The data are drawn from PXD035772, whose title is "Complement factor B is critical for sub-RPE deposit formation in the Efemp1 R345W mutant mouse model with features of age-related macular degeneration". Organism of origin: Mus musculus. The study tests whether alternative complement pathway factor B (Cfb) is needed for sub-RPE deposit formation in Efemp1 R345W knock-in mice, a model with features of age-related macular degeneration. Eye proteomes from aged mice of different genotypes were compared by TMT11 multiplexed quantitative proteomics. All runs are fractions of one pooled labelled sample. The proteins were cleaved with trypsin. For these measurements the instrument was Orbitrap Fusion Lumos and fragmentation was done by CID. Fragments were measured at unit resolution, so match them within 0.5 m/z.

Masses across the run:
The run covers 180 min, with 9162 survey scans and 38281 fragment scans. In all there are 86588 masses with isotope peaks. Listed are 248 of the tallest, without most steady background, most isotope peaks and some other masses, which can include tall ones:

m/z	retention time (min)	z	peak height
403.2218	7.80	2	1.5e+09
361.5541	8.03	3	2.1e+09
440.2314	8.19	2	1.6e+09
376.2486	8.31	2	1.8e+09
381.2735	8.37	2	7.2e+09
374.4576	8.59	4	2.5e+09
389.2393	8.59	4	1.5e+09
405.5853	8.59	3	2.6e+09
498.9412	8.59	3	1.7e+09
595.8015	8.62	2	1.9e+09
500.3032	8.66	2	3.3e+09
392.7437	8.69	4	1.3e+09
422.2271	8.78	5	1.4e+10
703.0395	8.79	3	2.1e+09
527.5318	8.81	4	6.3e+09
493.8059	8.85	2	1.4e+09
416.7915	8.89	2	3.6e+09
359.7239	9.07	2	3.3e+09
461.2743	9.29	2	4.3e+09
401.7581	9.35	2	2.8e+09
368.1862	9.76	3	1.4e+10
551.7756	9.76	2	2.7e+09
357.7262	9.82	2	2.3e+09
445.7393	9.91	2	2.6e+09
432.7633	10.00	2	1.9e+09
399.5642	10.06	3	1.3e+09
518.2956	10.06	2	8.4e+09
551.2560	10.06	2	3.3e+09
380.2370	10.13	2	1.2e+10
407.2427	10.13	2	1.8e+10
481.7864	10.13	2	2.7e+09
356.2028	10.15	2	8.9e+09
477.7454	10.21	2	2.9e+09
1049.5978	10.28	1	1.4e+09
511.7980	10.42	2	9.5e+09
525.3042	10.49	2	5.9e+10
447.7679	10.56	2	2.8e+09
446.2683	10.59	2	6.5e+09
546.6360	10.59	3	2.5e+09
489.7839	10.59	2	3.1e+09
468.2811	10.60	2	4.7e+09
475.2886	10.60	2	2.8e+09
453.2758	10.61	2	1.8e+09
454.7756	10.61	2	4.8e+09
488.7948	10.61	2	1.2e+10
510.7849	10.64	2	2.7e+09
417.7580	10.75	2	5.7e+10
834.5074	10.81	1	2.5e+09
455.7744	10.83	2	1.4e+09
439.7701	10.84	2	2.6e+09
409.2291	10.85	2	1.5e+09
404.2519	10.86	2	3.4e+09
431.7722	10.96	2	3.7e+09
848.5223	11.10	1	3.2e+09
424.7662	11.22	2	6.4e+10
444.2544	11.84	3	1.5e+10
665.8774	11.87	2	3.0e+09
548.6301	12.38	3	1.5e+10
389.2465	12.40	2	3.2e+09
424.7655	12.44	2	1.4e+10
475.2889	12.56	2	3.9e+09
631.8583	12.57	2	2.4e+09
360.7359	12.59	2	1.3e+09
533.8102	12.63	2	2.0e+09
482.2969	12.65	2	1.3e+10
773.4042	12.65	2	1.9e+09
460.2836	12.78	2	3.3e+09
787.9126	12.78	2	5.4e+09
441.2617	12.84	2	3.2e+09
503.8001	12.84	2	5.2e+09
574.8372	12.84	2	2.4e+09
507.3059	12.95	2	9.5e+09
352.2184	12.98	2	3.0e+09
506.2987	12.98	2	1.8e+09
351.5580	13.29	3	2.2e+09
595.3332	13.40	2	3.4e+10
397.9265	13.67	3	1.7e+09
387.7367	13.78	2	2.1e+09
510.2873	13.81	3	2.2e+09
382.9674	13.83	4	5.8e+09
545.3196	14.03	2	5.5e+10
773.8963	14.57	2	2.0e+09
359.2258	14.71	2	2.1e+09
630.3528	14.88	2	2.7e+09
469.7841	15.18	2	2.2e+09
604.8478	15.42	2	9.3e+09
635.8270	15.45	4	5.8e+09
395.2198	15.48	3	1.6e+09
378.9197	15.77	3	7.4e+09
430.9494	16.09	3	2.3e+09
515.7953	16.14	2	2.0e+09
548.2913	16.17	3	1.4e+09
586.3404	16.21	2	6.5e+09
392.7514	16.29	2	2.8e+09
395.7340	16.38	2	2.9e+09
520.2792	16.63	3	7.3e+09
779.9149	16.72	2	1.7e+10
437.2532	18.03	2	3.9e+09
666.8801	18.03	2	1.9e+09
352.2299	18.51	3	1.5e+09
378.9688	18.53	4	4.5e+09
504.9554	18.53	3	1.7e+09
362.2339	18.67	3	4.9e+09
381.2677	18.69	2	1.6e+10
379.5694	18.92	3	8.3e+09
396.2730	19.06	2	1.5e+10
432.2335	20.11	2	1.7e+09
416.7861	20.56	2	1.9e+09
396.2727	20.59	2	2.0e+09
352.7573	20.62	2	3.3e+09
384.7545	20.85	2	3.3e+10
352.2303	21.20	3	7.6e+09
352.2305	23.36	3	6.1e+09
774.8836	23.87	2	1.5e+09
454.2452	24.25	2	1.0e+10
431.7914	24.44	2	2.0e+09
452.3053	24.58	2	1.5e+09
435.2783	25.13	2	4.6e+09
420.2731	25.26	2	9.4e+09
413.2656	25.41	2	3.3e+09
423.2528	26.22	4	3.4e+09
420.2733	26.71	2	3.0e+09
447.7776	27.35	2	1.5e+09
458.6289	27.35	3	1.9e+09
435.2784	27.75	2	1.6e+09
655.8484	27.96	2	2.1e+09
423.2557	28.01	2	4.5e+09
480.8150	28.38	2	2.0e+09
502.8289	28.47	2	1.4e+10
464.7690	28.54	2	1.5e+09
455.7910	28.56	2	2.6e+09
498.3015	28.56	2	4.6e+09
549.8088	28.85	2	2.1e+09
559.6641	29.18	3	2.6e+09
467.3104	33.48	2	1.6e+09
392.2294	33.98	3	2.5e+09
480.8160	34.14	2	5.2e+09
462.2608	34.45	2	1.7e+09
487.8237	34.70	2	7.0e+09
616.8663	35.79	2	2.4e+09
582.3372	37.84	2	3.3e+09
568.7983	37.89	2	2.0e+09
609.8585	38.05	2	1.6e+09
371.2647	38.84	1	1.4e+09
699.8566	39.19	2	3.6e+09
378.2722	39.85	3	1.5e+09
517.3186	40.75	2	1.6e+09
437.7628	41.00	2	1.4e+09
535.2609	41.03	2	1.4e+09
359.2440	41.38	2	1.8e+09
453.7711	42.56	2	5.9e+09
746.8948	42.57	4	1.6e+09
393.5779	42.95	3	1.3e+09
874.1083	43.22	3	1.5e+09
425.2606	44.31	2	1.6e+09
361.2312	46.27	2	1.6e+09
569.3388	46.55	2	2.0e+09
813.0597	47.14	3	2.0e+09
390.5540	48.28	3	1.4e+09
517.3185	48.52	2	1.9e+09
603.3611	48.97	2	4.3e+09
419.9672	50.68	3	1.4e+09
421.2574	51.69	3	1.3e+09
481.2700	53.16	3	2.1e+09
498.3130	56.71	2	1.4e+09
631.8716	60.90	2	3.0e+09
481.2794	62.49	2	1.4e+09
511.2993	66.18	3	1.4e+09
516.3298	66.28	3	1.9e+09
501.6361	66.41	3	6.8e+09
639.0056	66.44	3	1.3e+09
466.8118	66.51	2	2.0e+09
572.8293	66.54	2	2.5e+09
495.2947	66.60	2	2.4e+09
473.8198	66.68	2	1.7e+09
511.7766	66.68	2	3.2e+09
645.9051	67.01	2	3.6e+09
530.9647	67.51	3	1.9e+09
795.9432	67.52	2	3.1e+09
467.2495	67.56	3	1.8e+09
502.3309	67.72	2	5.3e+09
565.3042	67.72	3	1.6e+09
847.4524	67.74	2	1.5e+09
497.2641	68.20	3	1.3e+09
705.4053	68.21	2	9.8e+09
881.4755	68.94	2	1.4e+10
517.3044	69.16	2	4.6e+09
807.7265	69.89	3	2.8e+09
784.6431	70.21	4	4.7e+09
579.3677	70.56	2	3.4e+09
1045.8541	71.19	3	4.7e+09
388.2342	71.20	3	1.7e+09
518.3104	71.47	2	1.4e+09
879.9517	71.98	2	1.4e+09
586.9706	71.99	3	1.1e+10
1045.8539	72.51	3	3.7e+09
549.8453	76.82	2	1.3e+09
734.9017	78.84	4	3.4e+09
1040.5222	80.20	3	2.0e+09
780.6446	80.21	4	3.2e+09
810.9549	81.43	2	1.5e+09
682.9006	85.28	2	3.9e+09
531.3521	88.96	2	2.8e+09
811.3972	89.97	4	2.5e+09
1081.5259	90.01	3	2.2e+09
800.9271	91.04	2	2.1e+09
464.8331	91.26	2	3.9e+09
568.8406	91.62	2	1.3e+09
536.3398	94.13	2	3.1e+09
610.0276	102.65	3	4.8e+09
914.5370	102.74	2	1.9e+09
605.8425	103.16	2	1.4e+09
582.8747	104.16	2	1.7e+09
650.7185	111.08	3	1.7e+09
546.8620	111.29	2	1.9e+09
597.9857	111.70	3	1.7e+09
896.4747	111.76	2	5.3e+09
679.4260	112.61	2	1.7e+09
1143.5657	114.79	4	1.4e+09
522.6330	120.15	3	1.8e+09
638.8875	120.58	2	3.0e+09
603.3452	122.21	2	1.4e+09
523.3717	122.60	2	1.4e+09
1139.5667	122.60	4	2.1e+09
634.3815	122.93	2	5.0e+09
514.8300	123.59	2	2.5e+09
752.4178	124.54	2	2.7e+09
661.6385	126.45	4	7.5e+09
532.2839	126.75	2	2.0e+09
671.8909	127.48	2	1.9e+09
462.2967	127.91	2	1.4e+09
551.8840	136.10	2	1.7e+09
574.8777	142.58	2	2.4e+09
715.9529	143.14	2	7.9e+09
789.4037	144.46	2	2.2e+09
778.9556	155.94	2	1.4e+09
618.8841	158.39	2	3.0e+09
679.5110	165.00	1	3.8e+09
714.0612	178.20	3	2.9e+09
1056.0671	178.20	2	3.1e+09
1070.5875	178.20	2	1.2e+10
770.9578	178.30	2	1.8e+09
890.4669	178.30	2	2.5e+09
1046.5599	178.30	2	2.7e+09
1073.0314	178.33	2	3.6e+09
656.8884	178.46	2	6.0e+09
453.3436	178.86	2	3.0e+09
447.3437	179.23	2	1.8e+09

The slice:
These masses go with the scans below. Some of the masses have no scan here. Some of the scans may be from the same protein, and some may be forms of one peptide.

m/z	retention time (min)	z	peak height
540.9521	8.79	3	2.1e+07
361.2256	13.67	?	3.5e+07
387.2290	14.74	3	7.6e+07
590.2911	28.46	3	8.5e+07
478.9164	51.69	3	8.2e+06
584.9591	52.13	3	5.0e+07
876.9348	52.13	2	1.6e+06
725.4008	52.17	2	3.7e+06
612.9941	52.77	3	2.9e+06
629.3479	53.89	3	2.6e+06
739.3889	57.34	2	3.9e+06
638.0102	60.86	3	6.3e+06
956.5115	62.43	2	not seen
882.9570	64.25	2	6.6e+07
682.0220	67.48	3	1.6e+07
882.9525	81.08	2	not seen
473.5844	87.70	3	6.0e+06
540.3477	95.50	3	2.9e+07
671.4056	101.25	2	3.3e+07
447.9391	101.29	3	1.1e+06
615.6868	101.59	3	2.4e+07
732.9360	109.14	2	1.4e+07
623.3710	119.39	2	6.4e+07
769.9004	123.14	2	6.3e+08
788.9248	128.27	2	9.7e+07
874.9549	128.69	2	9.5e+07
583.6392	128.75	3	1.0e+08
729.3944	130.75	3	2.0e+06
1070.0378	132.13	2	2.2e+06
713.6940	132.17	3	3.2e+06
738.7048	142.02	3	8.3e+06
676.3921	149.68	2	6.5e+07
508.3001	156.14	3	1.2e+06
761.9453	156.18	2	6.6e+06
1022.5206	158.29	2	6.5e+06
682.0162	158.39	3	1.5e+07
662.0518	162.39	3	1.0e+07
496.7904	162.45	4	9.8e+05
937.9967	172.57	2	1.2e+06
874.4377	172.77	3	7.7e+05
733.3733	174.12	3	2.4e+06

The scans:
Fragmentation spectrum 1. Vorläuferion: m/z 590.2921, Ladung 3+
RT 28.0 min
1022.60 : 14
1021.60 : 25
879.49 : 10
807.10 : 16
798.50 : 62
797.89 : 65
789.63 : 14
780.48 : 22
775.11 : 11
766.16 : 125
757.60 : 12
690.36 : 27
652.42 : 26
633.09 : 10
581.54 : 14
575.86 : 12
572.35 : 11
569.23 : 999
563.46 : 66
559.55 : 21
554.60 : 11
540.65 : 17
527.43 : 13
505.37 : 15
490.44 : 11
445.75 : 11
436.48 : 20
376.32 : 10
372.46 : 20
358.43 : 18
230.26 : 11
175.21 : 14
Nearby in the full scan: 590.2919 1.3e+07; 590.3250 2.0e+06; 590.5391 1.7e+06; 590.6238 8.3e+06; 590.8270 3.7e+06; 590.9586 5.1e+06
Peak identities:
b4^2 372.46
b7^2 559.55
y9-H2O^2 569.23
y5 652.42
y6 780.48
b11^2 797.89
Match: (tmt)-RNNEM(ox)VQFNTDR (confidence 99%)
Protein: Myotilin (Myot, Q9JIF9)

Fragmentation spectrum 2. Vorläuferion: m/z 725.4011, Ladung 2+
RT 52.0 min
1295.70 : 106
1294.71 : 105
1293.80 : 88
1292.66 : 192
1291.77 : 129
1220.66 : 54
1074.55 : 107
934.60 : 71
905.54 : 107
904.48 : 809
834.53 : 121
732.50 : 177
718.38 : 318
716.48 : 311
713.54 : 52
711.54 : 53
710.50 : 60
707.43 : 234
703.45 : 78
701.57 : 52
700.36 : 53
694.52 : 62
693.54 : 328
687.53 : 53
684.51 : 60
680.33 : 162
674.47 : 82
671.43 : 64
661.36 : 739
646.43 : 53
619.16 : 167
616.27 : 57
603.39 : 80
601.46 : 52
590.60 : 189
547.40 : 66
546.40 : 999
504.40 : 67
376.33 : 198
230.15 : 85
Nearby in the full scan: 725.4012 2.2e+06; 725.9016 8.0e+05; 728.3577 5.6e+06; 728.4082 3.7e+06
Peak identities:
y1 376.33
y3 546.40
y3 iso1 547.40
b5 603.39
y4 661.36
b6-H2O 700.36
prec-H2O^2 716.48
b6 718.38
y5 732.50
b8 904.48
b8 iso1 905.54
y7 934.60
b10 1074.55
Match: (tmt)-GTGASDADGLK(tmt) (confidence 99%)
Protein: Crystallin beta-gamma domain containing 1 (Crybg1, A0A0G2JG52)

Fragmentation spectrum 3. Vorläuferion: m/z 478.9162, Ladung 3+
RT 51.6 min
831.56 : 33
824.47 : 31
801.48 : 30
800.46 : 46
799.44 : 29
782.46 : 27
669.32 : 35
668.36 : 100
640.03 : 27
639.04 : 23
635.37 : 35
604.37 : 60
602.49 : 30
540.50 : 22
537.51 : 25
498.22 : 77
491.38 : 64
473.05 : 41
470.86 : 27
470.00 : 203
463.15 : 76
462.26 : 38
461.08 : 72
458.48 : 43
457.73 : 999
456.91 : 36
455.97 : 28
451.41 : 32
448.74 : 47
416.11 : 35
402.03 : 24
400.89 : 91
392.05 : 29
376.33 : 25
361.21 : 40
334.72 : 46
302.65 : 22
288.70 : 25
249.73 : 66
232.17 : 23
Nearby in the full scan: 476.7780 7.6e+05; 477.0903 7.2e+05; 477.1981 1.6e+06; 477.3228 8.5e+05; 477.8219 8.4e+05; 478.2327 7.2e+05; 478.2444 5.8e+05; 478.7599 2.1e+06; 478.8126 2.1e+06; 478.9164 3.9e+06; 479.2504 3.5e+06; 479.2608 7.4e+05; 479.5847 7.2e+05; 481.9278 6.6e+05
Peak identities:
y2 232.17
y6^2 334.72
y3 361.21
b2 491.38
y4 498.22
b8^2 602.49
b3 604.37
y6 668.36
y6 iso1 669.32
b5 824.47
y7 831.56
Match: (tmt)-M(ox)NLYGLHEGR (confidence 99%)
Protein: Tenascin XB (Tnxb, A0A5F8MPH8)

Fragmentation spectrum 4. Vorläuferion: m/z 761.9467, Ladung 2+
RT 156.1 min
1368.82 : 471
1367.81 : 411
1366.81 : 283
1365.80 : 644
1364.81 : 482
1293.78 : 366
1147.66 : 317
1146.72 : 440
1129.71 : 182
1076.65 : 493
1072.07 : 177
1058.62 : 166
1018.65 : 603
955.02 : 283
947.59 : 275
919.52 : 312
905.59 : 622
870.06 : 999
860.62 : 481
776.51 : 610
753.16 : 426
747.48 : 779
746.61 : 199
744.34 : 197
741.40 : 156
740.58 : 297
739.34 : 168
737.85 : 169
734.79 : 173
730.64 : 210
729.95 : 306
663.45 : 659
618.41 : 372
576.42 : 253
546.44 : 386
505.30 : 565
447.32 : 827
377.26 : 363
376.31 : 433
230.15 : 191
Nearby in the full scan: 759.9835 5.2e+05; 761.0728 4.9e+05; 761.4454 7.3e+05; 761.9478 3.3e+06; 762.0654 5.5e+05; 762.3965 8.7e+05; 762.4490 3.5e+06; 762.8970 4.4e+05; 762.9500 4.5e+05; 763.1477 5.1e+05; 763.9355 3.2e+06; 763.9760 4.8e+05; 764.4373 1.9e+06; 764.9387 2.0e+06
Peak identities:
y1 376.31
y2 447.32
b2 505.30
y3 576.42
b3 618.41
y4 663.45
b4 747.48
prec-H2O^2 753.16
y5 776.51
b5 860.62
y6 905.59
b6 947.59
y7 1018.65
b7-H2O 1058.62
b7 1076.65
y8-NH3 or b8-H2O 1129.71
y8 1146.72
Match: (tmt)-FQLELSEAK(tmt) (confidence 99%)
Protein: Myosin, heavy chain 15 (Myh15, E9Q264)

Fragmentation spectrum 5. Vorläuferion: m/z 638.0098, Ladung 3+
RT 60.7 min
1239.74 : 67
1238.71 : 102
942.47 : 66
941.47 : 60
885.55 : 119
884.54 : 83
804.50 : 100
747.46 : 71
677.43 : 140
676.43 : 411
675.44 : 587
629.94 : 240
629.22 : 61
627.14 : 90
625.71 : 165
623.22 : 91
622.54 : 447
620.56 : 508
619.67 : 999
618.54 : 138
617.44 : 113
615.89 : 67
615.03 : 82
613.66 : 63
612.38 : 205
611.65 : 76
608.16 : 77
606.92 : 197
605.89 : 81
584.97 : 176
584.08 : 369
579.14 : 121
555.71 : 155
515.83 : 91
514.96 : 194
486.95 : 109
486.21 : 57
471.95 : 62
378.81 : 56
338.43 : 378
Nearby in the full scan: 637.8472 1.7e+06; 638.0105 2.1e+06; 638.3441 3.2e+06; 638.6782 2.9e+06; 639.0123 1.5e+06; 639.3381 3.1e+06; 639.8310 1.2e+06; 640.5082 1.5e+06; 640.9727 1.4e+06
Peak identities:
y4^2 338.43
b6^2 378.81
y8^2 486.21
y9^2 514.96
b10^2 555.71
y10^2 579.14
b11^2 584.08
b12^2 619.67
y4 675.44
b7 884.54
b8 941.47
Match: (tmt)-AGDP(ox)GLQGPAGAP(ox)GEK(tmt) (confidence 35%)
Protein: Collagen alpha-1(II) chain (Col2a1, P28481), if the peptide is right

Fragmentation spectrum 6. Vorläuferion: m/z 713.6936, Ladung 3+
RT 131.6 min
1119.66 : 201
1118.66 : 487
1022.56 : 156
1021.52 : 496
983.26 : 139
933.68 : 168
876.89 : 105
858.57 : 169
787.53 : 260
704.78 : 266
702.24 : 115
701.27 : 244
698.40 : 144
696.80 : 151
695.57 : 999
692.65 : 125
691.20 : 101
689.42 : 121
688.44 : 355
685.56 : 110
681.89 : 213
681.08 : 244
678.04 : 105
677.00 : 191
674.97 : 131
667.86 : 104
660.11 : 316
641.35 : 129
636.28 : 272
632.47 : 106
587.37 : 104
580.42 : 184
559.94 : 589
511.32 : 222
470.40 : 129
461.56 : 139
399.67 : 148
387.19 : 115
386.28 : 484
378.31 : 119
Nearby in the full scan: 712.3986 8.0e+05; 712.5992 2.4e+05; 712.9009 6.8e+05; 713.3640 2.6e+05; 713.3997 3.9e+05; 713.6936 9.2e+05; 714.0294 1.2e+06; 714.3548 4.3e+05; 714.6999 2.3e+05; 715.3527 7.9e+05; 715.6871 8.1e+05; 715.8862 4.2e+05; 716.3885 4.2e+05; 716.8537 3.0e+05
Peak identities:
b5^2 378.31
b1 386.28
b1 iso1 387.19
y9^2 or b7^2 511.32
b8^2 or y10^2 559.94
y5 587.37
b9-H2O^2 632.47
b4 or b9^2 641.35
b10-H2O^2 667.86
b10^2 677.00
y6 688.44
y6 iso1 689.42
y7 787.53
y8 858.57
b14^2 876.89
b15^2 933.68
b16^2 983.26
b7 or y9 1021.52
y10 1118.66
y10 iso1 1119.66
Match: (tmt)-RPSANC(triox)DPYAVTEAIVR (confidence 85%)
Protein: Glutamine synthetase (Glul, P15105)

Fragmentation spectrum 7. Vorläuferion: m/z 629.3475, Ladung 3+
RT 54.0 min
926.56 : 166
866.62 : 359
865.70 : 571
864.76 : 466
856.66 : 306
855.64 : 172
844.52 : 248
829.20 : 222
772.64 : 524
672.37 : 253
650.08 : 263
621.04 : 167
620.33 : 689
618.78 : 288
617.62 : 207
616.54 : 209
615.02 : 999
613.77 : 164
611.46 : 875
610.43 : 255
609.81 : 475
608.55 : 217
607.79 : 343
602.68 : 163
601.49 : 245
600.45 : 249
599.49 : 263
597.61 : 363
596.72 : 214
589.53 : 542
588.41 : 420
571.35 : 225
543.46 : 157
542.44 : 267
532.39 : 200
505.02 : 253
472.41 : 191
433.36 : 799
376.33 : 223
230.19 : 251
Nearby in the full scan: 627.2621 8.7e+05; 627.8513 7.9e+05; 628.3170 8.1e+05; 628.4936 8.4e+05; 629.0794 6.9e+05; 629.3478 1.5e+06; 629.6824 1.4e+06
Peak identities:
y9^2 472.41
y6-NH3 571.35
y6 588.41
y12^2 607.79
b10^2 650.08
b4 or y13^2 672.37
y15^2 772.64
b6 844.52
b15^2 856.66
y9-NH3 or b7-NH3 926.56
Match: (tmt)-IAEETAVAQRPGGTTR (confidence 90%)
Protein: Golgin subfamily A member 1 (Golga1, Q9CW79)

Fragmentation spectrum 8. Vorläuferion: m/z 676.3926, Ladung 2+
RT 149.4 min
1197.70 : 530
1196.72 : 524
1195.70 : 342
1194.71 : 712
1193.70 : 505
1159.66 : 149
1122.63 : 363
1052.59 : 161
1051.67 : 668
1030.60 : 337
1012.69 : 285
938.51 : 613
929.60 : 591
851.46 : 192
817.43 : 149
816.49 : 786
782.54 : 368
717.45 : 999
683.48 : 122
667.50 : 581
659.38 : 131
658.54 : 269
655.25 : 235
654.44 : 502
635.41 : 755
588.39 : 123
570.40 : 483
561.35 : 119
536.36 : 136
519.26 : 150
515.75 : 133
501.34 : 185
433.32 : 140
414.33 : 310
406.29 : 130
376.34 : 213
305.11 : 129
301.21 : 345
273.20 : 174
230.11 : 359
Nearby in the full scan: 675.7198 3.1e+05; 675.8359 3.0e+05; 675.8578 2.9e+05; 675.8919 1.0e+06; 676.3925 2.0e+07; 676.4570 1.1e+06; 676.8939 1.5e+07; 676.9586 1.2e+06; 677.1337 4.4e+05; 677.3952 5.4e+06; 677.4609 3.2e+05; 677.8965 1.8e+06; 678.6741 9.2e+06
Peak identities:
a1 273.20
b1 301.21
y2-NH3 305.11
y3-NH3 406.29
b2 414.33
b3 501.34
y4-NH3 519.26
y4 536.36
b4-H2O 570.40
b4 588.39
y5 635.41
prec-H2O^2 667.50
b5 717.45
b6 816.49
b6 iso1 817.43
y7 851.46
b7 929.60
y8 938.51
b8-H2O 1012.69
b8 1030.60
y9 1051.67
y9 iso1 1052.59
b9-H2O 1159.66
Match: (tmt)-ALSSEVLTFR (confidence 99%)
Protein: Myosin, heavy chain 15 (Myh15, E9Q264)

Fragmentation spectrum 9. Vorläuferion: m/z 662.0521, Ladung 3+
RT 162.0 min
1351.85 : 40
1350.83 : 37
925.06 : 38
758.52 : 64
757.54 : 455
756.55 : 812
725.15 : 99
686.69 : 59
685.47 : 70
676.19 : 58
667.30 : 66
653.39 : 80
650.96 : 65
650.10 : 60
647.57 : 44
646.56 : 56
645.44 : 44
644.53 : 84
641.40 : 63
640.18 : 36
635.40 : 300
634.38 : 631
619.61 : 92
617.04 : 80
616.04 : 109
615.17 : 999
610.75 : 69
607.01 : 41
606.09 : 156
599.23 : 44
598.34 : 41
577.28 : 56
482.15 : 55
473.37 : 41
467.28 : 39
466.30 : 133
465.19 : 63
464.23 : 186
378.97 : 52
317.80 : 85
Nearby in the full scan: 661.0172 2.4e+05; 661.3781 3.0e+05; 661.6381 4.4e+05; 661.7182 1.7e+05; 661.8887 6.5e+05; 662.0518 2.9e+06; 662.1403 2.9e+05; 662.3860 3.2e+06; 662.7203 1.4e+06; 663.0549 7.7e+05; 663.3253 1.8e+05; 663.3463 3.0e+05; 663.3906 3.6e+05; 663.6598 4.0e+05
Peak identities:
y6^2 317.80
y4 466.30
y4 iso1 467.28
y12-H2O^2 606.09
y12^2 615.17
b11^2 619.61
y6 634.38
y6 iso1 635.40
y13-H2O^2 641.40
b12^2 676.19
b5 685.47
b6 756.55
b12 1350.83
Match: (tmt)-AGLTLAPPEGTLPAPPPR (confidence 90%)
Protein: V-type proton ATPase subunit a (Tcirg1, Q91W06)

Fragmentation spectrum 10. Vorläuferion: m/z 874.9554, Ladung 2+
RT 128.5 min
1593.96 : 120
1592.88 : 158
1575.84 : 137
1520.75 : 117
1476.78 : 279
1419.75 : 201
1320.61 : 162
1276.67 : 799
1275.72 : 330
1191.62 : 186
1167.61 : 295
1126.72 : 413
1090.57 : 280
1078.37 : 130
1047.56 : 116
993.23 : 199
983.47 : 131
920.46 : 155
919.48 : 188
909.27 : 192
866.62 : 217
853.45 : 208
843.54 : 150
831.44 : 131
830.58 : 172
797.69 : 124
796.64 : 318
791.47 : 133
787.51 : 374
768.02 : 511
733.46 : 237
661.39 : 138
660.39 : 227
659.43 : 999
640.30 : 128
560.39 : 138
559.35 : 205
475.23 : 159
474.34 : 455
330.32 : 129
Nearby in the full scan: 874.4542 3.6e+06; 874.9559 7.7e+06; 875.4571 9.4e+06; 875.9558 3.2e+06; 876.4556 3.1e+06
Peak identities:
y4 474.34
y4 iso1 475.23
b3 559.35
b5 791.47
y8 830.58
b6 919.48
b8 1047.56
b10 1275.72
Match: (tmt)-TVETMQGALDAEVR (confidence 90%)
Protein: Myosin-3 (Myh3, P13541)

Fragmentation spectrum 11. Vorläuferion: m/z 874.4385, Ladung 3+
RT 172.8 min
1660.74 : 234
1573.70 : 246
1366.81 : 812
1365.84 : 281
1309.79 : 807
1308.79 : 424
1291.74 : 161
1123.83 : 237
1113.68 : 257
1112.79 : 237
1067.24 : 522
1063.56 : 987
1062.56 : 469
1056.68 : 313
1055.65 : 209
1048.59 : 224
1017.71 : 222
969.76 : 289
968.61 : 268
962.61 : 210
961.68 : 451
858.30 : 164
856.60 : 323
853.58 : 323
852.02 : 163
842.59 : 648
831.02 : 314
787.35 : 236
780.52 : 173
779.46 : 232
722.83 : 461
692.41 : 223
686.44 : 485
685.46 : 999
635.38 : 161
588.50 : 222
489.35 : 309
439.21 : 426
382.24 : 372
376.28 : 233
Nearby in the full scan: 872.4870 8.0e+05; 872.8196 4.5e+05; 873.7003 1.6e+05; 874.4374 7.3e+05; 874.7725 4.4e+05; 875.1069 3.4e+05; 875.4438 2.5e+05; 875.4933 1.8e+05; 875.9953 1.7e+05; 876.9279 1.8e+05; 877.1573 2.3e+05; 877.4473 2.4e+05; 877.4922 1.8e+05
Peak identities:
y1 376.28
b2-H2O 382.24
y2 489.35
y3 588.50
b11^2 722.83
b12^2 787.35
b13^2 831.02
y6 961.68
y6 iso1 962.61
b16^2 1017.71
y7 1048.59
b17^2 1067.24
b18^2 1123.83
b12 1573.70
b13 1660.74
Match: (tmt)-AVDSGYDTENYESPEFVLK(tmt) (confidence 90%)
Protein: Serine/threonine-protein kinase LMTK1 (Aatk, Q80YE4)

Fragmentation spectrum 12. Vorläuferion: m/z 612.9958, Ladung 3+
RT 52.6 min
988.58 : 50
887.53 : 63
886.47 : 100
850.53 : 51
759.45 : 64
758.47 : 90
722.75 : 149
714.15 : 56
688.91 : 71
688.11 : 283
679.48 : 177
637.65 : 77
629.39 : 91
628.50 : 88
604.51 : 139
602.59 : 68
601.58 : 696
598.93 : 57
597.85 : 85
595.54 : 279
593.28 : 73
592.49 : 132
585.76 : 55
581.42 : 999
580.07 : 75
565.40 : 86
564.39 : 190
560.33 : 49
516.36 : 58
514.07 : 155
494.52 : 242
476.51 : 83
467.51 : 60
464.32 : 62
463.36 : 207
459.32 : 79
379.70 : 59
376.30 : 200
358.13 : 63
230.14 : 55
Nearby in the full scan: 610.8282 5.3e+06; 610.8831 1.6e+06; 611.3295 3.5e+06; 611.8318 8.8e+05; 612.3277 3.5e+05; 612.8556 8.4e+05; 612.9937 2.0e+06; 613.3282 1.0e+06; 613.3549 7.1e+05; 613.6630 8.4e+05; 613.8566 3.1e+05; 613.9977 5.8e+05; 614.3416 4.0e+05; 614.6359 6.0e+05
Peak identities:
y1 376.30
y2 463.36
y2 iso1 464.32
y7^2 476.51
b7^2 494.52
b8-H2O^2 514.07
b3 516.36
y3 564.39
y3 iso1 565.40
b9^2 580.07
b10-H2O^2 628.50
b4 629.39
y4 679.48
b11^2 688.11
b5 758.47
y6 850.53
b6 886.47
b6 iso1 887.53
Match: (tmt)-ASQLEQTGNDTSK(tmt) (confidence 99%)
Protein: Nesprin-1 (Syne1, Q6ZWR6)

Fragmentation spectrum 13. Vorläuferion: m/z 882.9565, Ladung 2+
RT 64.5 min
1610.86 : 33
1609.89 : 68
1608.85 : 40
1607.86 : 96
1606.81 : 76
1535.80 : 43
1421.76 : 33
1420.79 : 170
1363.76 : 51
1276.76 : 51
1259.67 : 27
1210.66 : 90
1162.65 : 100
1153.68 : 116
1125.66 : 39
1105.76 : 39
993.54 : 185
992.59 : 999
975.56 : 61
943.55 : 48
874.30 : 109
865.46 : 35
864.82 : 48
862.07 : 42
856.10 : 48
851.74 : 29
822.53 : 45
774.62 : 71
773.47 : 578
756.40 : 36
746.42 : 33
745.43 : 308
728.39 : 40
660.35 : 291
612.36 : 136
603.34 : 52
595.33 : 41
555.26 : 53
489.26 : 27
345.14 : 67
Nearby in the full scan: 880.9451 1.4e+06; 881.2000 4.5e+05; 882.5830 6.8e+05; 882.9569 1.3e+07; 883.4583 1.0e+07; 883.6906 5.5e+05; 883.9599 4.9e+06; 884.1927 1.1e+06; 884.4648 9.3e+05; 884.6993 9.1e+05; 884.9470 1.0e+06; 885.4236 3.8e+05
Peak identities:
b1 345.14
b3 489.26
y5 555.26
y6-NH3 595.33
b4 603.34
y6 612.36
b5 660.35
a6 745.43
b6-NH3 756.40
b6 773.47
b6 iso1 774.62
y8 822.53
prec-H2O^2 874.30
b8 943.55
y10-NH3 975.56
y10 992.59
y10 iso1 993.54
y11 1105.76
a10 1125.66
b10 1153.68
y12 1162.65
b11 1210.66
y13-NH3 1259.67
y13 1276.76
y14 1363.76
y15 1420.79
y15 iso1 1421.76
Match: (tmt)-DGSNGIP(ox)GPIGP(ox)P(ox)GPR (confidence 55%) / (tmt)-DGSNGIP(ox)GPIGPP(ox)GP(ox)R (confidence 20%)
Localization is not certain.
Protein: Collagen alpha-1(II) chain (Col2a1, P28481), if the peptide is right

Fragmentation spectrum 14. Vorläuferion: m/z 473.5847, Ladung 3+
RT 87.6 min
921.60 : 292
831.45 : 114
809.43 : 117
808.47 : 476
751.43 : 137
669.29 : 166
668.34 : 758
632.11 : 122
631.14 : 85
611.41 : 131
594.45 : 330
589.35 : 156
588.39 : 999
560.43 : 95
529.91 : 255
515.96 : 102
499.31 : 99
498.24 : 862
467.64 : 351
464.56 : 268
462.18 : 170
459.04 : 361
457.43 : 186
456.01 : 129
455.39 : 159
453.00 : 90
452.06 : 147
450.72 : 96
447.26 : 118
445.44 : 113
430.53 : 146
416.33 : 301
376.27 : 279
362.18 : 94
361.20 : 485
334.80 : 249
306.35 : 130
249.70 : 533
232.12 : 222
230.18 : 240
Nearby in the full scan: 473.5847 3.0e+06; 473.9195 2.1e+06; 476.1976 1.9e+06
Relative to scan 3, this peptide measures about 15.99 Da lighter. The peaks in common include scan 3's y2, y4, y6, y6^2 and y7. Shifted by that mass, divided by the ion's charge: that scan's b3 to 588.39, b5 to 808.47, b8^2 to 594.45.
Peak identities:
y2 232.12
y4^2 249.70
y5^2 306.35
y6^2 334.80
y3 or b1 361.20
y7^2 416.33
a2 447.26
prec-H2O^3 467.64
y4 498.24
y4 iso1 499.31
y9^2 or b7^2 529.91
a3 560.43
b3 588.39
b3 iso1 589.35
b8^2 594.45
y5 611.41
y6 668.34
y6 iso1 669.29
b4 751.43
b5 808.47
b5 iso1 809.43
y7 831.45
b6 921.60
Match: (tmt)-MNLYGLHEGR (confidence 99%)
Protein: Tenascin XB (Tnxb, A0A5F8MPH8)

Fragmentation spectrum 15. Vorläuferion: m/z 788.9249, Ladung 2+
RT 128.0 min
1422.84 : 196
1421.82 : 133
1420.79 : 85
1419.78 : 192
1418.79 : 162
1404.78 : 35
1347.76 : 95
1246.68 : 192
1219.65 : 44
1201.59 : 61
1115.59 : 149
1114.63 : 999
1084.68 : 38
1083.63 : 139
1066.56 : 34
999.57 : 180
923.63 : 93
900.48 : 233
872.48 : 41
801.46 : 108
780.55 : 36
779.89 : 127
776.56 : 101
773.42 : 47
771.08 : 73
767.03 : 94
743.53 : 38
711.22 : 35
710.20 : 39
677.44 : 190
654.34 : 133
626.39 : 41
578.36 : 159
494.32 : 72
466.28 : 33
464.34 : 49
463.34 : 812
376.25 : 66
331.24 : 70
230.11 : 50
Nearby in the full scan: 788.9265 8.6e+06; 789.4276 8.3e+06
Peak identities:
b1 331.24
y1 376.25
y2 463.34
y2 iso1 464.34
a2 466.28
b2 494.32
y3 578.36
a3 626.39
b3 654.34
y4 677.44
a4 773.42
y5 776.56
prec-H2O^2 779.89
b4 801.46
a5 872.48
b5 900.48
y6 923.63
b6 999.57
y7-NH3 1066.56
y7 1083.63
y7 iso1 1084.68
b7 1114.63
b7 iso1 1115.59
b8 1201.59
y8 1246.68
Match: (tmt)-TYC(cam)FVVDSK(tmt) (confidence 99%)
Protein: Myosin-3 (Myh3, P13541)

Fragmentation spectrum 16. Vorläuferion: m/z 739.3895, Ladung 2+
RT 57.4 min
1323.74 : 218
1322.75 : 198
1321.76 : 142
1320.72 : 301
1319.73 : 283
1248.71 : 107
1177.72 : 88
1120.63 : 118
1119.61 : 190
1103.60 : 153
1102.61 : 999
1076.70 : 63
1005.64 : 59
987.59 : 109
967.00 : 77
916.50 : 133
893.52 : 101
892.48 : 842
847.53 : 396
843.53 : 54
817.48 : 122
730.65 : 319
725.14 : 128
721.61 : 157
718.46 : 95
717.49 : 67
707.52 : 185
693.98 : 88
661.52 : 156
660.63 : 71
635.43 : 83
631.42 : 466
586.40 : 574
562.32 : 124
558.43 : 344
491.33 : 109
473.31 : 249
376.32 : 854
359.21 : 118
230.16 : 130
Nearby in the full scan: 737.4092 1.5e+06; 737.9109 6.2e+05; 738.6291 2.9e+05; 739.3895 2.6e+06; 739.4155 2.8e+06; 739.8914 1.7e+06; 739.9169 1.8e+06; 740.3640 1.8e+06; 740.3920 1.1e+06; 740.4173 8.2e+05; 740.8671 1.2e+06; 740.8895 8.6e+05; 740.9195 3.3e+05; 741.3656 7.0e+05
Peak identities:
b1 359.21
y1 376.32
b3 473.31
y2 491.33
a4 558.43
b4 586.40
y4 635.43
prec-H2O^2 730.65
b6 843.53
y6 892.48
y6 iso1 893.52
b8 or y7-H2O 987.59
y7 1005.64
b9 1102.61
b9 iso1 1103.60
y9 1119.61
y9 iso1 1120.63
Match: (tmt)-EGGLPC(cam)GSDK(tmt) (confidence 99%)
Protein: Crystallin beta-gamma domain containing 1 (Crybg1, A0A0G2JG52)

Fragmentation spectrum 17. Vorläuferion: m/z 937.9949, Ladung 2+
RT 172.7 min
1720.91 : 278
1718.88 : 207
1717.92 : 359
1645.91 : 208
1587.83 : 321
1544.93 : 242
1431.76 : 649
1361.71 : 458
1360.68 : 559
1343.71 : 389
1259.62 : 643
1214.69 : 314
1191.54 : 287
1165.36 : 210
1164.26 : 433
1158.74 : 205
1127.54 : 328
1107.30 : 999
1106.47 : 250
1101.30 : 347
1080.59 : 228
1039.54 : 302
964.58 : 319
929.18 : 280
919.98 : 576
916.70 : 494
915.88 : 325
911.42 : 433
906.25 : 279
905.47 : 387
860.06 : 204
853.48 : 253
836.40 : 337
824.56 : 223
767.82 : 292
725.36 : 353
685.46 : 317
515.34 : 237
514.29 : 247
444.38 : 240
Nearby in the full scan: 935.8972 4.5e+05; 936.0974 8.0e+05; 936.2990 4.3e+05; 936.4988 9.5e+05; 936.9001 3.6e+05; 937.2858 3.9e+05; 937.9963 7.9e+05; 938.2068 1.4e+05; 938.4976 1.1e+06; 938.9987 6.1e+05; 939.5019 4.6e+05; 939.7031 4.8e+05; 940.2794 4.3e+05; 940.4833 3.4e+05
Peak identities:
b2 444.38
y4 514.29
b3 515.34
b6 836.40
y7 911.42
prec-H2O^2 929.18
b7 964.58
y8 1039.54
b8 1127.54
b9 1214.69
y10 1259.62
b10-H2O 1343.71
y11 1360.68
y12 1431.76
y13 1544.93
b12 1587.83
Match: (tmt)-TLATGYQYSFPELR (confidence 99%)
Protein: Epimerase family protein SDR39U1 (Sdr39u1, Q5M8N4)

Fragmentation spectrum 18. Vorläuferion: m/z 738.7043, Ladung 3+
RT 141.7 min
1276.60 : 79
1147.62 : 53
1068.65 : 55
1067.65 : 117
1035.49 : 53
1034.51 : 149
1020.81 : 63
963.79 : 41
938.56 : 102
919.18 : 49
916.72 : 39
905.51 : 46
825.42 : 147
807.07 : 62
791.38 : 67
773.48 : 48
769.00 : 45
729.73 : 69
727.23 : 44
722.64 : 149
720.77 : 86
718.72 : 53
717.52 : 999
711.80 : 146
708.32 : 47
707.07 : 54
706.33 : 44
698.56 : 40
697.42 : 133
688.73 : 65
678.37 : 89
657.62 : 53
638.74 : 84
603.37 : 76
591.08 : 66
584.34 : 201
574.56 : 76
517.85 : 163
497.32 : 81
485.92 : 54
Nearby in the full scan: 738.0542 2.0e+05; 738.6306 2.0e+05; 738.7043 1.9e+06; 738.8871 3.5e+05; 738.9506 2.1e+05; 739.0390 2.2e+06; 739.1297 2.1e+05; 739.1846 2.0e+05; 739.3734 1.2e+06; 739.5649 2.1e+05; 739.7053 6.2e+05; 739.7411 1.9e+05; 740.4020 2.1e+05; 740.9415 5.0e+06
Peak identities:
y4 497.32
b7^2 517.85
b8^2 574.56
y5 584.34
y10^2 591.08
b9^2 638.74
b4 678.37
y6 697.42
y6 iso1 698.56
y13^2 769.00
b5-H2O 773.48
b5 791.38
b12-H2O^2 807.07
y7 825.42
b6 905.51
y8 938.56
b7 1034.51
b7 iso1 1035.49
y9 1067.65
y9 iso1 1068.65
b8 1147.62
b9 1276.60
Match: (tmt)-M(ox)EGDLNEIEIQLSHANR (confidence 99%)
Protein: Myosin-3 (Myh3, P13541)

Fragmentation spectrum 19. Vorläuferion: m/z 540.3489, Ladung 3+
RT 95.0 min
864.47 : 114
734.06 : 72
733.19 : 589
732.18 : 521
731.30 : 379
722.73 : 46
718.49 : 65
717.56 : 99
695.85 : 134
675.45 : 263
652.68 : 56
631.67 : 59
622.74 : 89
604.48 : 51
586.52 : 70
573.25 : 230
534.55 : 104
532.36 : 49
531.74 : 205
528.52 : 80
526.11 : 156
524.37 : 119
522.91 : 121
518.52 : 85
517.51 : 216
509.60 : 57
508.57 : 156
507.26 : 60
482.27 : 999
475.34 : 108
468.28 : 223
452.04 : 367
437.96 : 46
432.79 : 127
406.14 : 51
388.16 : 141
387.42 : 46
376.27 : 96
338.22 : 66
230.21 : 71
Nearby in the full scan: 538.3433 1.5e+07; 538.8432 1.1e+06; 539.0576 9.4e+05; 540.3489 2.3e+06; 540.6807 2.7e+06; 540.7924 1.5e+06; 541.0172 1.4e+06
Peak identities:
y1 376.27
b3^2 387.42
b4^2 452.04
y2 475.34
b5^2 508.57
prec-H2O^3 534.55
b6^2 573.25
y3-H2O 586.52
y3 604.48
b7^2 622.74
y4 717.56
Match: (tmt)-SK(tmt)VELEVK(tmt) (confidence 99%)
Protein: Myosin, heavy chain 15 (Myh15, E9Q264)

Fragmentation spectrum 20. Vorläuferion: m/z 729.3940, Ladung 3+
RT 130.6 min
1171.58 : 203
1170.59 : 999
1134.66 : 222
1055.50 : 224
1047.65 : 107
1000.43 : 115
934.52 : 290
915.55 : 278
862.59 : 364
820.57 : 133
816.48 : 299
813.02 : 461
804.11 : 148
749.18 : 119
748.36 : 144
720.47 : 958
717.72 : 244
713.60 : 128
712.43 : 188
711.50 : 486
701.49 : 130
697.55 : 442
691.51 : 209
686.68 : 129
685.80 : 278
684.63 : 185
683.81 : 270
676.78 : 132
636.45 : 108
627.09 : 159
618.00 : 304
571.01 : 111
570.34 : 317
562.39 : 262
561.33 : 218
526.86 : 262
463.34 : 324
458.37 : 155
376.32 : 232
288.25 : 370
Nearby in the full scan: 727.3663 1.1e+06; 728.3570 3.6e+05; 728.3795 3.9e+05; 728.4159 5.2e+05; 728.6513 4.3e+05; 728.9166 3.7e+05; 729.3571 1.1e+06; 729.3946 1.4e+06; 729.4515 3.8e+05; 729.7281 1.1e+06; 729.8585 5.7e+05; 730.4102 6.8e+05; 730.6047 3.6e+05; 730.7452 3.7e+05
Peak identities:
y1 376.32
y2 463.34
b7^2 526.86
b8-H2O^2 561.33
y3 562.39
b8^2 570.34
b9-H2O^2 618.00
b9^2 627.09
y9^2 636.45
b10^2 683.81
y10^2 685.80
y4 691.51
b11^2 748.36
b12-H2O^2 804.11
b12^2 813.02
b5 816.48
y5 820.57
b13^2 862.59
b6 915.55
y6 934.52
y7 1047.65
y8 1134.66
Match: (tmt)-NLTEEVHSLNEEVSK(tmt) (confidence 99%)
Protein: Myosin, heavy chain 15 (Myh15, E9Q264)

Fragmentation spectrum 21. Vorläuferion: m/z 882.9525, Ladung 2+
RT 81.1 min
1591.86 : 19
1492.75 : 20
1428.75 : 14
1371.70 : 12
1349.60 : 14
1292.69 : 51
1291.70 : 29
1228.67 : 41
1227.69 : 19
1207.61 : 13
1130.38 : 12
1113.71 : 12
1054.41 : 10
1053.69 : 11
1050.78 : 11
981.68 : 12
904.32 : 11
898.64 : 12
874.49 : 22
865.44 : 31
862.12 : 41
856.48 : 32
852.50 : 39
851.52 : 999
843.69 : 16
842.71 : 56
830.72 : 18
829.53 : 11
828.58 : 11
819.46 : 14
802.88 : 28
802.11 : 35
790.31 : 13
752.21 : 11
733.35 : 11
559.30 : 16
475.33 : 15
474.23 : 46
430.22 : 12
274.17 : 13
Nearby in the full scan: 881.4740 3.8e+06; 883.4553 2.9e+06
Relative to scan 10, the neutral mass is about 15.99 Da heavier. Shared peaks include that scan's b3 and y4. Shifted by that mass: scan 10's b10 to 1291.70.
Peak identities:
y2 274.17
y4 474.23
y4 iso1 475.33
b3 559.30
b10 1291.70
Match: (tmt)-TVETM(ox)QGALDAEVR (confidence 90%)
Protein: Myosin-3 (Myh3, P13541)

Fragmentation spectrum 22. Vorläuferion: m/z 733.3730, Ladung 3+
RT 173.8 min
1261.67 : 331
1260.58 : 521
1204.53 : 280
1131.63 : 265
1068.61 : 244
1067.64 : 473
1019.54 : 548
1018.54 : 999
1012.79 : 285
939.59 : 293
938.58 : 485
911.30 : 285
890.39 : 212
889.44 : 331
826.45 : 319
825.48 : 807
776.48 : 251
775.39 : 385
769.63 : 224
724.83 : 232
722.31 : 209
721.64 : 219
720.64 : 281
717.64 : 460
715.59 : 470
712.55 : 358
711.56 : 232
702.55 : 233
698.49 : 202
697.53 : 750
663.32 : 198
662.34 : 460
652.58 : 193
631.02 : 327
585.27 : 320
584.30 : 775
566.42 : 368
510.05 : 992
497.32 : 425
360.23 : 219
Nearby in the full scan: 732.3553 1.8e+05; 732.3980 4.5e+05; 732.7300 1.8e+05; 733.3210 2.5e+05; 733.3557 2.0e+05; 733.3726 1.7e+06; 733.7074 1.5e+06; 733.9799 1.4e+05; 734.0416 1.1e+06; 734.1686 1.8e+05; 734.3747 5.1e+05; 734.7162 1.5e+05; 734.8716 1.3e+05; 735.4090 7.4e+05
Against scan 18, this peptide measures about 15.99 Da lighter. Shared peaks include that scan's y4, y5, y6, y7, y8 and y9. Shifted by that mass: scan 18's b4 to 662.34, b5 to 775.39, b6 to 889.44, b7 to 1018.54, b8 to 1131.63.
Peak identities:
y3 360.23
y4 497.32
b8^2 566.42
y5 584.30
y5 iso1 585.27
b9^2 631.02
b4 662.34
b4 iso1 663.32
y6 697.53
y6 iso1 698.49
y12^2 712.55
b5 775.39
b5 iso1 776.48
y7 825.48
b6 889.44
b6 iso1 890.39
y8 938.58
y8 iso1 939.59
b16^2 1012.79
b7 1018.54
b7 iso1 1019.54
y9 1067.64
y9 iso1 1068.61
b8 1131.63
b9 1260.58
b9 iso1 1261.67
Match: (tmt)-MEGDLNEIEIQLSHANR (confidence 99%)
Protein: Myosin-3 (Myh3, P13541)

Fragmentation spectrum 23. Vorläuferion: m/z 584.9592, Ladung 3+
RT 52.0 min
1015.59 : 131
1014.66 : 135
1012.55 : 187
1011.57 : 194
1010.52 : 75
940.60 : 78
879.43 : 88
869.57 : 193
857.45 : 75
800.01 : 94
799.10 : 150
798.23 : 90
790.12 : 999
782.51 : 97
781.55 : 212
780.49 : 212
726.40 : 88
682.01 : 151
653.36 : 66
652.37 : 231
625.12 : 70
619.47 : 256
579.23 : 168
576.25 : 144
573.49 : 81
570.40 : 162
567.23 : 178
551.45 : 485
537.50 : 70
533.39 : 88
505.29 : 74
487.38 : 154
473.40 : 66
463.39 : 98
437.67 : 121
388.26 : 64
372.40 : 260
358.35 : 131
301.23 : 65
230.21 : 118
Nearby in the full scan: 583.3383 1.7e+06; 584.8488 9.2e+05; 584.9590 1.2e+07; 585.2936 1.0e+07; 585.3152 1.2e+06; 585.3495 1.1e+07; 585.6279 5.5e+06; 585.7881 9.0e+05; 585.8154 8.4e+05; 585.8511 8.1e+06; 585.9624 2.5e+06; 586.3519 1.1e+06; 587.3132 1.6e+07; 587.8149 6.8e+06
Relative to scan 1, this peptide measures about 16.00 Da lighter. Shared peaks include that scan's b4^2, y5 and y6. Shifted by that mass, divided by the ion's charge: that scan's b7^2 to 551.45, b11^2 to 790.12.
Peak identities:
a1 358.35
b4^2 372.40
b5^2 437.67
b6^2 487.38
y4 505.29
b7^2 551.45
y9^2 570.40
prec-H2O^3 579.23
b8^2 625.12
y5 652.37
y5 iso1 653.36
b9^2 682.01
b4-NH3 726.40
y6 780.49
b11^2 790.12
b5-NH3 857.45
y7 879.43
y8 1010.52
Match: (tmt)-RNNEMVQFNTDR (confidence 99%)
Protein: Myotilin (Myot, Q9JIF9)

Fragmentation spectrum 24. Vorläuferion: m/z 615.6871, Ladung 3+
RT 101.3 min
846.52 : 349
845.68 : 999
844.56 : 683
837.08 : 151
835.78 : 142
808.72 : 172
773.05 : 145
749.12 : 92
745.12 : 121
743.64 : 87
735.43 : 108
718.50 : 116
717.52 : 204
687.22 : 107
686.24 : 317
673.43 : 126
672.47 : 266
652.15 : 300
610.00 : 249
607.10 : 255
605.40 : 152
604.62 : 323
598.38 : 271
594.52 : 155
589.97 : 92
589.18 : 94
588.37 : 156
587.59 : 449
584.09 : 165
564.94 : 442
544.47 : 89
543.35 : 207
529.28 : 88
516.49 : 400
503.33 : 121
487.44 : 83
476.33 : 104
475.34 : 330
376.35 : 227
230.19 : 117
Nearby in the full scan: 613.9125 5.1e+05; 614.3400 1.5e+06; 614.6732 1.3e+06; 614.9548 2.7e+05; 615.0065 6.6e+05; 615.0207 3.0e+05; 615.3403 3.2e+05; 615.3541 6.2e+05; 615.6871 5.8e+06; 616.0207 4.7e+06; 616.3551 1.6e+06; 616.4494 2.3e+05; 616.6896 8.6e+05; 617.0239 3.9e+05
Peak identities:
y1 376.35
y2 475.34
y2 iso1 476.33
b3 543.35
b3 iso1 544.47
b8^2 564.94
y8^2 587.59
y3 604.62
prec-H2O^3 610.00
y9^2 652.15
b4 672.47
b4 iso1 673.43
b10^2 686.24
y4 717.52
y4 iso1 718.50
b11^2 735.43
y11^2 773.05
Match: (tmt)-ALEEANRDLEVK(tmt) (confidence 99%)
Protein: Keratin, type I cytoskeletal 16 (Krt16, Q9Z2K1) (or a close relative)

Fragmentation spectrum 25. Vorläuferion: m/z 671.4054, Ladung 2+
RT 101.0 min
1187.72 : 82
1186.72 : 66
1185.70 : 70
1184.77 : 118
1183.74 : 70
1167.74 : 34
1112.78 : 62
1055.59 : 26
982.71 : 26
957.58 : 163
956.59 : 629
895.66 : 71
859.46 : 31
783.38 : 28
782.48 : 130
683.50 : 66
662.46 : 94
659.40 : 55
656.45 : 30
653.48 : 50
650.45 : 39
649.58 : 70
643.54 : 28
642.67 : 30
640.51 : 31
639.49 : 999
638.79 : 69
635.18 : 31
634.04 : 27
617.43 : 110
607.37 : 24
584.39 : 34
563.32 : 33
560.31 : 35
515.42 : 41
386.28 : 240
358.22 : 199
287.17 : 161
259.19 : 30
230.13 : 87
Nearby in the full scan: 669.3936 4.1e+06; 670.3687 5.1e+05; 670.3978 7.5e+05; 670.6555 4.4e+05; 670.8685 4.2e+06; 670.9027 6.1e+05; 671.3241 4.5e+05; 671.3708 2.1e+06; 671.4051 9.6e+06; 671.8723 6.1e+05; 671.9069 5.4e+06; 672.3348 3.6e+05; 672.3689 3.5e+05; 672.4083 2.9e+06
Peak identities:
a1 259.19
b1 287.17
a2 358.22
b2 386.28
y5 560.31
b4 584.39
y6 659.40
prec-H2O^2 662.46
b5 683.50
b6 782.48
b6 iso1 783.38
y8 859.46
b7 895.66
y9 956.59
y9 iso1 957.58
b8 982.71
y10 1055.59
b10 1167.74
Match: (tmt)-GVPTVVISQGR (confidence 99%)
Protein: Dihydropyrimidinase-related protein 4 (Dpysl4, O35098)

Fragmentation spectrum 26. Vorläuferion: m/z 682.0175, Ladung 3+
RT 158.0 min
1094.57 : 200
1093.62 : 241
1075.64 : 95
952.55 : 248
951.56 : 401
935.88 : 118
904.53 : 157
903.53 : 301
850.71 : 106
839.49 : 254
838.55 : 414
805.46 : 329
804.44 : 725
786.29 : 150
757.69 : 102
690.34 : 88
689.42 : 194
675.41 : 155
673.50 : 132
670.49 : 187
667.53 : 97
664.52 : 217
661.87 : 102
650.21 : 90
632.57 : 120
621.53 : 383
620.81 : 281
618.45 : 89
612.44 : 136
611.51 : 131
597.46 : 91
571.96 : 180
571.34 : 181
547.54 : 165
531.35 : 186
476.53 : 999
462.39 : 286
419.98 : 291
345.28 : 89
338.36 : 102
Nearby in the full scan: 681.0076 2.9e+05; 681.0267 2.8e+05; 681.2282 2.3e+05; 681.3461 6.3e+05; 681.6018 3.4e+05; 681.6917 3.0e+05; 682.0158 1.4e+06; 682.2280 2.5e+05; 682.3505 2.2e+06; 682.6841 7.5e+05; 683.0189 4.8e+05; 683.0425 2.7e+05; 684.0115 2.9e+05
Peak identities:
y3 345.28
b6^2 476.53
y5 531.35
y10^2 547.54
b8^2 620.81
b4 675.41
y7 689.42
y7 iso1 690.34
b11^2 757.69
y8 804.44
y8 iso1 805.46
b5 838.55
b5 iso1 839.49
b13^2 850.71
y9 903.53
y9 iso1 904.53
b6 951.56
b6 iso1 952.55
y10 1093.62
y10 iso1 1094.57
Match: (tmt)-VQAM(ox)YIW(kyn)VDGTGEGLR (confidence 90%)
Protein: Glutamine synthetase (Glul, P15105)

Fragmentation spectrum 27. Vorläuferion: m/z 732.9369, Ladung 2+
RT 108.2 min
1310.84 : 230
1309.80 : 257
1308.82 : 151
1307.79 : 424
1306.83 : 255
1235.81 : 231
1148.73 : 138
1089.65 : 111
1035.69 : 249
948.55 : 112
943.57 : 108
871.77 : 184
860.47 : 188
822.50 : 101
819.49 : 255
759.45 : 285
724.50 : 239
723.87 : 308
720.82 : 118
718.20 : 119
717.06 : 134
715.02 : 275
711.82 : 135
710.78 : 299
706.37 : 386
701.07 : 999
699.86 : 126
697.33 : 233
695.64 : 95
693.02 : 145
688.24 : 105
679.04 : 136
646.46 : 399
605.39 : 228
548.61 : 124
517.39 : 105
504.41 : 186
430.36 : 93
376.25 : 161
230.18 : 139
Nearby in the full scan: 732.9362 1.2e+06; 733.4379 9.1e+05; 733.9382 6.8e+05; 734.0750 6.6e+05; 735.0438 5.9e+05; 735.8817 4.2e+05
Peak identities:
y1 376.25
b2 430.36
y2 504.41
b3 517.39
y3 605.39
b4 646.46
y4 706.37
prec-H2O^2 723.87
b5 759.45
y5 819.49
b6 860.47
b7-H2O 943.57
y6 948.55
y7 1035.69
b8 1089.65
y8 1148.73
Match: (tmt)-SLSELTTQK(tmt) (confidence 99%)
Protein: Myosin-3 (Myh3, P13541)

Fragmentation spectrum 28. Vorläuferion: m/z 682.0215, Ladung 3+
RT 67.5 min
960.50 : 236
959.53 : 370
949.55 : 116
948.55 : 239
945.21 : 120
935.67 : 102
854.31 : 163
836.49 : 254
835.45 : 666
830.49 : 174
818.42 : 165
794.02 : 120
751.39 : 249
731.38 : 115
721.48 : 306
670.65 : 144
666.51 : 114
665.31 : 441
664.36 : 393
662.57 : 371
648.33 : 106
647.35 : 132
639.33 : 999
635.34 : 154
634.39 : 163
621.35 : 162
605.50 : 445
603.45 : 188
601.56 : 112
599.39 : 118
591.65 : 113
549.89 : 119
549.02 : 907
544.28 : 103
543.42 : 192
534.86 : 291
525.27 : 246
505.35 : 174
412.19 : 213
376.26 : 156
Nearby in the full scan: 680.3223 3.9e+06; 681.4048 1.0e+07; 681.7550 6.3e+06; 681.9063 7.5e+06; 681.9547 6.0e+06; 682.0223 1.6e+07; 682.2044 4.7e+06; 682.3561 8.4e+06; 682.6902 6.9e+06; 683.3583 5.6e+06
Peak identities:
y1 376.26
y2 505.35
y7^2 543.42
b7^2 549.02
b3 603.45
b8^2 605.50
y3 634.39
b9^2 662.57
y4 or y10^2 721.48
b4 731.38
y5-NH3 818.42
b5 830.49
y5 835.45
y5 iso1 836.49
y6 948.55
y6 iso1 949.55
b6 959.53
b6 iso1 960.50
Match: (tmt)-VC(cam)NQVEHLNSEEK(tmt) (confidence 99%)
Protein: Interferon-induced protein with tetratricopeptide repeats 3 (Ifit3, Q64345)

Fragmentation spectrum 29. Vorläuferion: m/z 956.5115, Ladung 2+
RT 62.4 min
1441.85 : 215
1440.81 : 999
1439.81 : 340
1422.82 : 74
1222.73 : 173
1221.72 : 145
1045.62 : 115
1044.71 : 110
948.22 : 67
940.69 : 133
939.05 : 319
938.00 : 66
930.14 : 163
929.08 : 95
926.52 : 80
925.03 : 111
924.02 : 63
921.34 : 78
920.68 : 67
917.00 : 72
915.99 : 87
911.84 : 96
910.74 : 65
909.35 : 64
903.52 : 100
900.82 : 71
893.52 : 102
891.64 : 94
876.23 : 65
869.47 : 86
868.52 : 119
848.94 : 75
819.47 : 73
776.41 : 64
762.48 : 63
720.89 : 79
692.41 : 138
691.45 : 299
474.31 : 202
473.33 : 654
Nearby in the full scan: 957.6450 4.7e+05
Peak identities: nothing assigned
Match: none found

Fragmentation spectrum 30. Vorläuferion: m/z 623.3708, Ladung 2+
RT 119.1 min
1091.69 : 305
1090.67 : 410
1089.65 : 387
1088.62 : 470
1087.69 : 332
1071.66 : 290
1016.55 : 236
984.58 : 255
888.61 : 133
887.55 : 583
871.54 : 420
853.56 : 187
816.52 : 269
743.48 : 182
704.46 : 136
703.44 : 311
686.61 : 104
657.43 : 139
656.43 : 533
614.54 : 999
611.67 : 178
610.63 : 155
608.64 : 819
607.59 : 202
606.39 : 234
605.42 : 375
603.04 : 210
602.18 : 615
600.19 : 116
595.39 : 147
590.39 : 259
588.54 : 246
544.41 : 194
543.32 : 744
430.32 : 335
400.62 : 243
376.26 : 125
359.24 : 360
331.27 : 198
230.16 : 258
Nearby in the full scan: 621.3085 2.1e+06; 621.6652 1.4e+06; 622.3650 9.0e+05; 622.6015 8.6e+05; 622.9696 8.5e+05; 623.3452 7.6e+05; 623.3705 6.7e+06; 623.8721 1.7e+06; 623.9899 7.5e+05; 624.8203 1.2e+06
Peak identities:
a1 331.27
b1 359.24
b2 430.32
b3 543.32
b3 iso1 544.41
y5 590.39
prec-H2O^2 614.54
b4 656.43
b4 iso1 657.43
y6 703.44
y6 iso1 704.46
b5 743.48
y7 816.52
b6-H2O 853.56
b6 871.54
y8 887.55
y8 iso1 888.61
b7 984.58
b8 1071.66
Match: (tmt)-EALISQLSR (confidence 99%)
Protein: Myosin, heavy chain 15 (Myh15, E9Q264)

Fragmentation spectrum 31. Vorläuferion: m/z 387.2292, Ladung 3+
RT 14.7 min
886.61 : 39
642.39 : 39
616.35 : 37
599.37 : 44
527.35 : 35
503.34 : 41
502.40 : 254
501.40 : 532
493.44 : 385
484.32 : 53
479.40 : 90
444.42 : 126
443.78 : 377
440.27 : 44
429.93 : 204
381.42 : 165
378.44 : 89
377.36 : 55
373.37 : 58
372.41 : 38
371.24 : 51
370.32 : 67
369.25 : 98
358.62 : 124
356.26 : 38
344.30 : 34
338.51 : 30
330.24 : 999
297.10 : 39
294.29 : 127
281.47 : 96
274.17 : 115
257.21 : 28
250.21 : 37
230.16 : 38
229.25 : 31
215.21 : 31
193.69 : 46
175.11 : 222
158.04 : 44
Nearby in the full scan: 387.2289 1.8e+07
Peak identities:
y1-NH3 158.04
y1 175.11
b1^2 193.69
b2^2 229.25
y2-NH3 257.21
y2 274.17
b4^2 330.24
y3-H2O 369.25
b5-H2O^2 378.44
prec-H2O^3 381.42
b2-NH3 440.27
b6^2 443.78
b7^2 493.44
y4 501.40
b3-NH3 527.35
y5 616.35
b6 886.61
Match: (tmt)-RASDNLVR (confidence 99%)
Protein: Talin 2 (Tln2, A0A1L1SQ51)

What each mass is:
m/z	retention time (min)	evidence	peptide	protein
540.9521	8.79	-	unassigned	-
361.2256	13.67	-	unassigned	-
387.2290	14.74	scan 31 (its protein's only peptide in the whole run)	(tmt)-RASDNLVR	Tln2 (rests on one peptide)
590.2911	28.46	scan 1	(tmt)-RNNEM(ox)VQFNTDR	Myot
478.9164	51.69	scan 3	(tmt)-M(ox)NLYGLHEGR	Tnxb
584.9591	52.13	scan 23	(tmt)-RNNEMVQFNTDR	Myot
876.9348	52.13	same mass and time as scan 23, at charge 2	(tmt)-RNNEMVQFNTDR	Myot
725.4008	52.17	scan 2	(tmt)-GTGASDADGLK(tmt)	Crybg1
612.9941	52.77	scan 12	(tmt)-ASQLEQTGNDTSK(tmt)	Syne1
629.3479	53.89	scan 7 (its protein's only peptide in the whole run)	(tmt)-IAEETAVAQRPGGTTR	Golga1 (rests on one peptide)
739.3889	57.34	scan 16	(tmt)-EGGLPC(cam)GSDK(tmt)	Crybg1
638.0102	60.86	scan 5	(tmt)-AGDP(ox)GLQGPAGAP(ox)GEK(tmt) (only a guess)	Col2a1, if the peptide is right
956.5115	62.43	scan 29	unassigned	-
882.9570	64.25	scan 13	(tmt)-DGSNGIP(ox)GPIGP(ox)P(ox)GPR (uncertain)	Col2a1, if the peptide is right
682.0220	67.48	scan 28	(tmt)-VC(cam)NQVEHLNSEEK(tmt)	Ifit3
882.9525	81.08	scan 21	(tmt)-TVETM(ox)QGALDAEVR	Myh3
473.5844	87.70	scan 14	(tmt)-MNLYGLHEGR	Tnxb
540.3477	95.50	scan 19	(tmt)-SK(tmt)VELEVK(tmt)	Myh15
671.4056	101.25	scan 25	(tmt)-GVPTVVISQGR	Dpysl4
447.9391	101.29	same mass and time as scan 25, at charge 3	(tmt)-GVPTVVISQGR	Dpysl4
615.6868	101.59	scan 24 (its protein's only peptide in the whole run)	(tmt)-ALEEANRDLEVK(tmt)	Krt16 (or a close relative) (rests on one peptide)
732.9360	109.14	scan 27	(tmt)-SLSELTTQK(tmt)	Myh3
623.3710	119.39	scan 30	(tmt)-EALISQLSR	Myh15
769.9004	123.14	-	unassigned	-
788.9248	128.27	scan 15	(tmt)-TYC(cam)FVVDSK(tmt)	Myh3
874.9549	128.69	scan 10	(tmt)-TVETMQGALDAEVR	Myh3
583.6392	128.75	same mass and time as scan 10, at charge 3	(tmt)-TVETMQGALDAEVR	Myh3
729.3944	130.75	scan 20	(tmt)-NLTEEVHSLNEEVSK(tmt)	Myh15
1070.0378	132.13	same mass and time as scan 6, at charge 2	(tmt)-RPSANC(triox)DPYAVTEAIVR	Glul
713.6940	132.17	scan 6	(tmt)-RPSANC(triox)DPYAVTEAIVR	Glul
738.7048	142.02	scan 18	(tmt)-M(ox)EGDLNEIEIQLSHANR	Myh3
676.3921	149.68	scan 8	(tmt)-ALSSEVLTFR	Myh15
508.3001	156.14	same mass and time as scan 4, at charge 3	(tmt)-FQLELSEAK(tmt)	Myh15
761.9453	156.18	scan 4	(tmt)-FQLELSEAK(tmt)	Myh15
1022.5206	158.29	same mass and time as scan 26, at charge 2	(tmt)-VQAM(ox)YIW(kyn)VDGTGEGLR	Glul
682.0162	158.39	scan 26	(tmt)-VQAM(ox)YIW(kyn)VDGTGEGLR	Glul
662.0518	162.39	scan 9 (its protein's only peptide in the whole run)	(tmt)-AGLTLAPPEGTLPAPPPR	Tcirg1 (rests on one peptide)
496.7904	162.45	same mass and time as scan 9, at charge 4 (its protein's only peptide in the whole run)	(tmt)-AGLTLAPPEGTLPAPPPR	Tcirg1 (rests on one peptide)
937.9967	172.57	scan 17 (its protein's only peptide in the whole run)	(tmt)-TLATGYQYSFPELR	Sdr39u1 (rests on one peptide)
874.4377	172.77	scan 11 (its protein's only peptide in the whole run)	(tmt)-AVDSGYDTENYESPEFVLK(tmt)	Aatk (rests on one peptide)
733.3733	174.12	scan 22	(tmt)-MEGDLNEIEIQLSHANR	Myh3

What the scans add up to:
- Scans 2 and 16: 2 peptides of Crystallin beta-gamma domain containing 1 (Crybg1, A0A0G2JG52). These scans cover residues 560-570 and 1235-1244 of its 2065 residues.
- Scans 4, 8, 19, 20 and 30: 5 peptides of Myosin, heavy chain 15 (Myh15, E9Q264). These scans cover residues 902-909, 968-982, 1286-1294, 1467-1476 and 1552-1560 of its 1925 residues.
- Scans 6 and 26: 2 peptides of Glutamine synthetase (Glul, P15105). These scans cover residues 26-41 and 341-357 of its 373 residues.
- Scans 10, 15, 18, 21, 22 and 27: 4 peptides of Myosin-3 (Myh3, P13541). These scans cover residues 36-44, 1270-1278, 1594-1607 and 1619-1635 of its 1940 residues.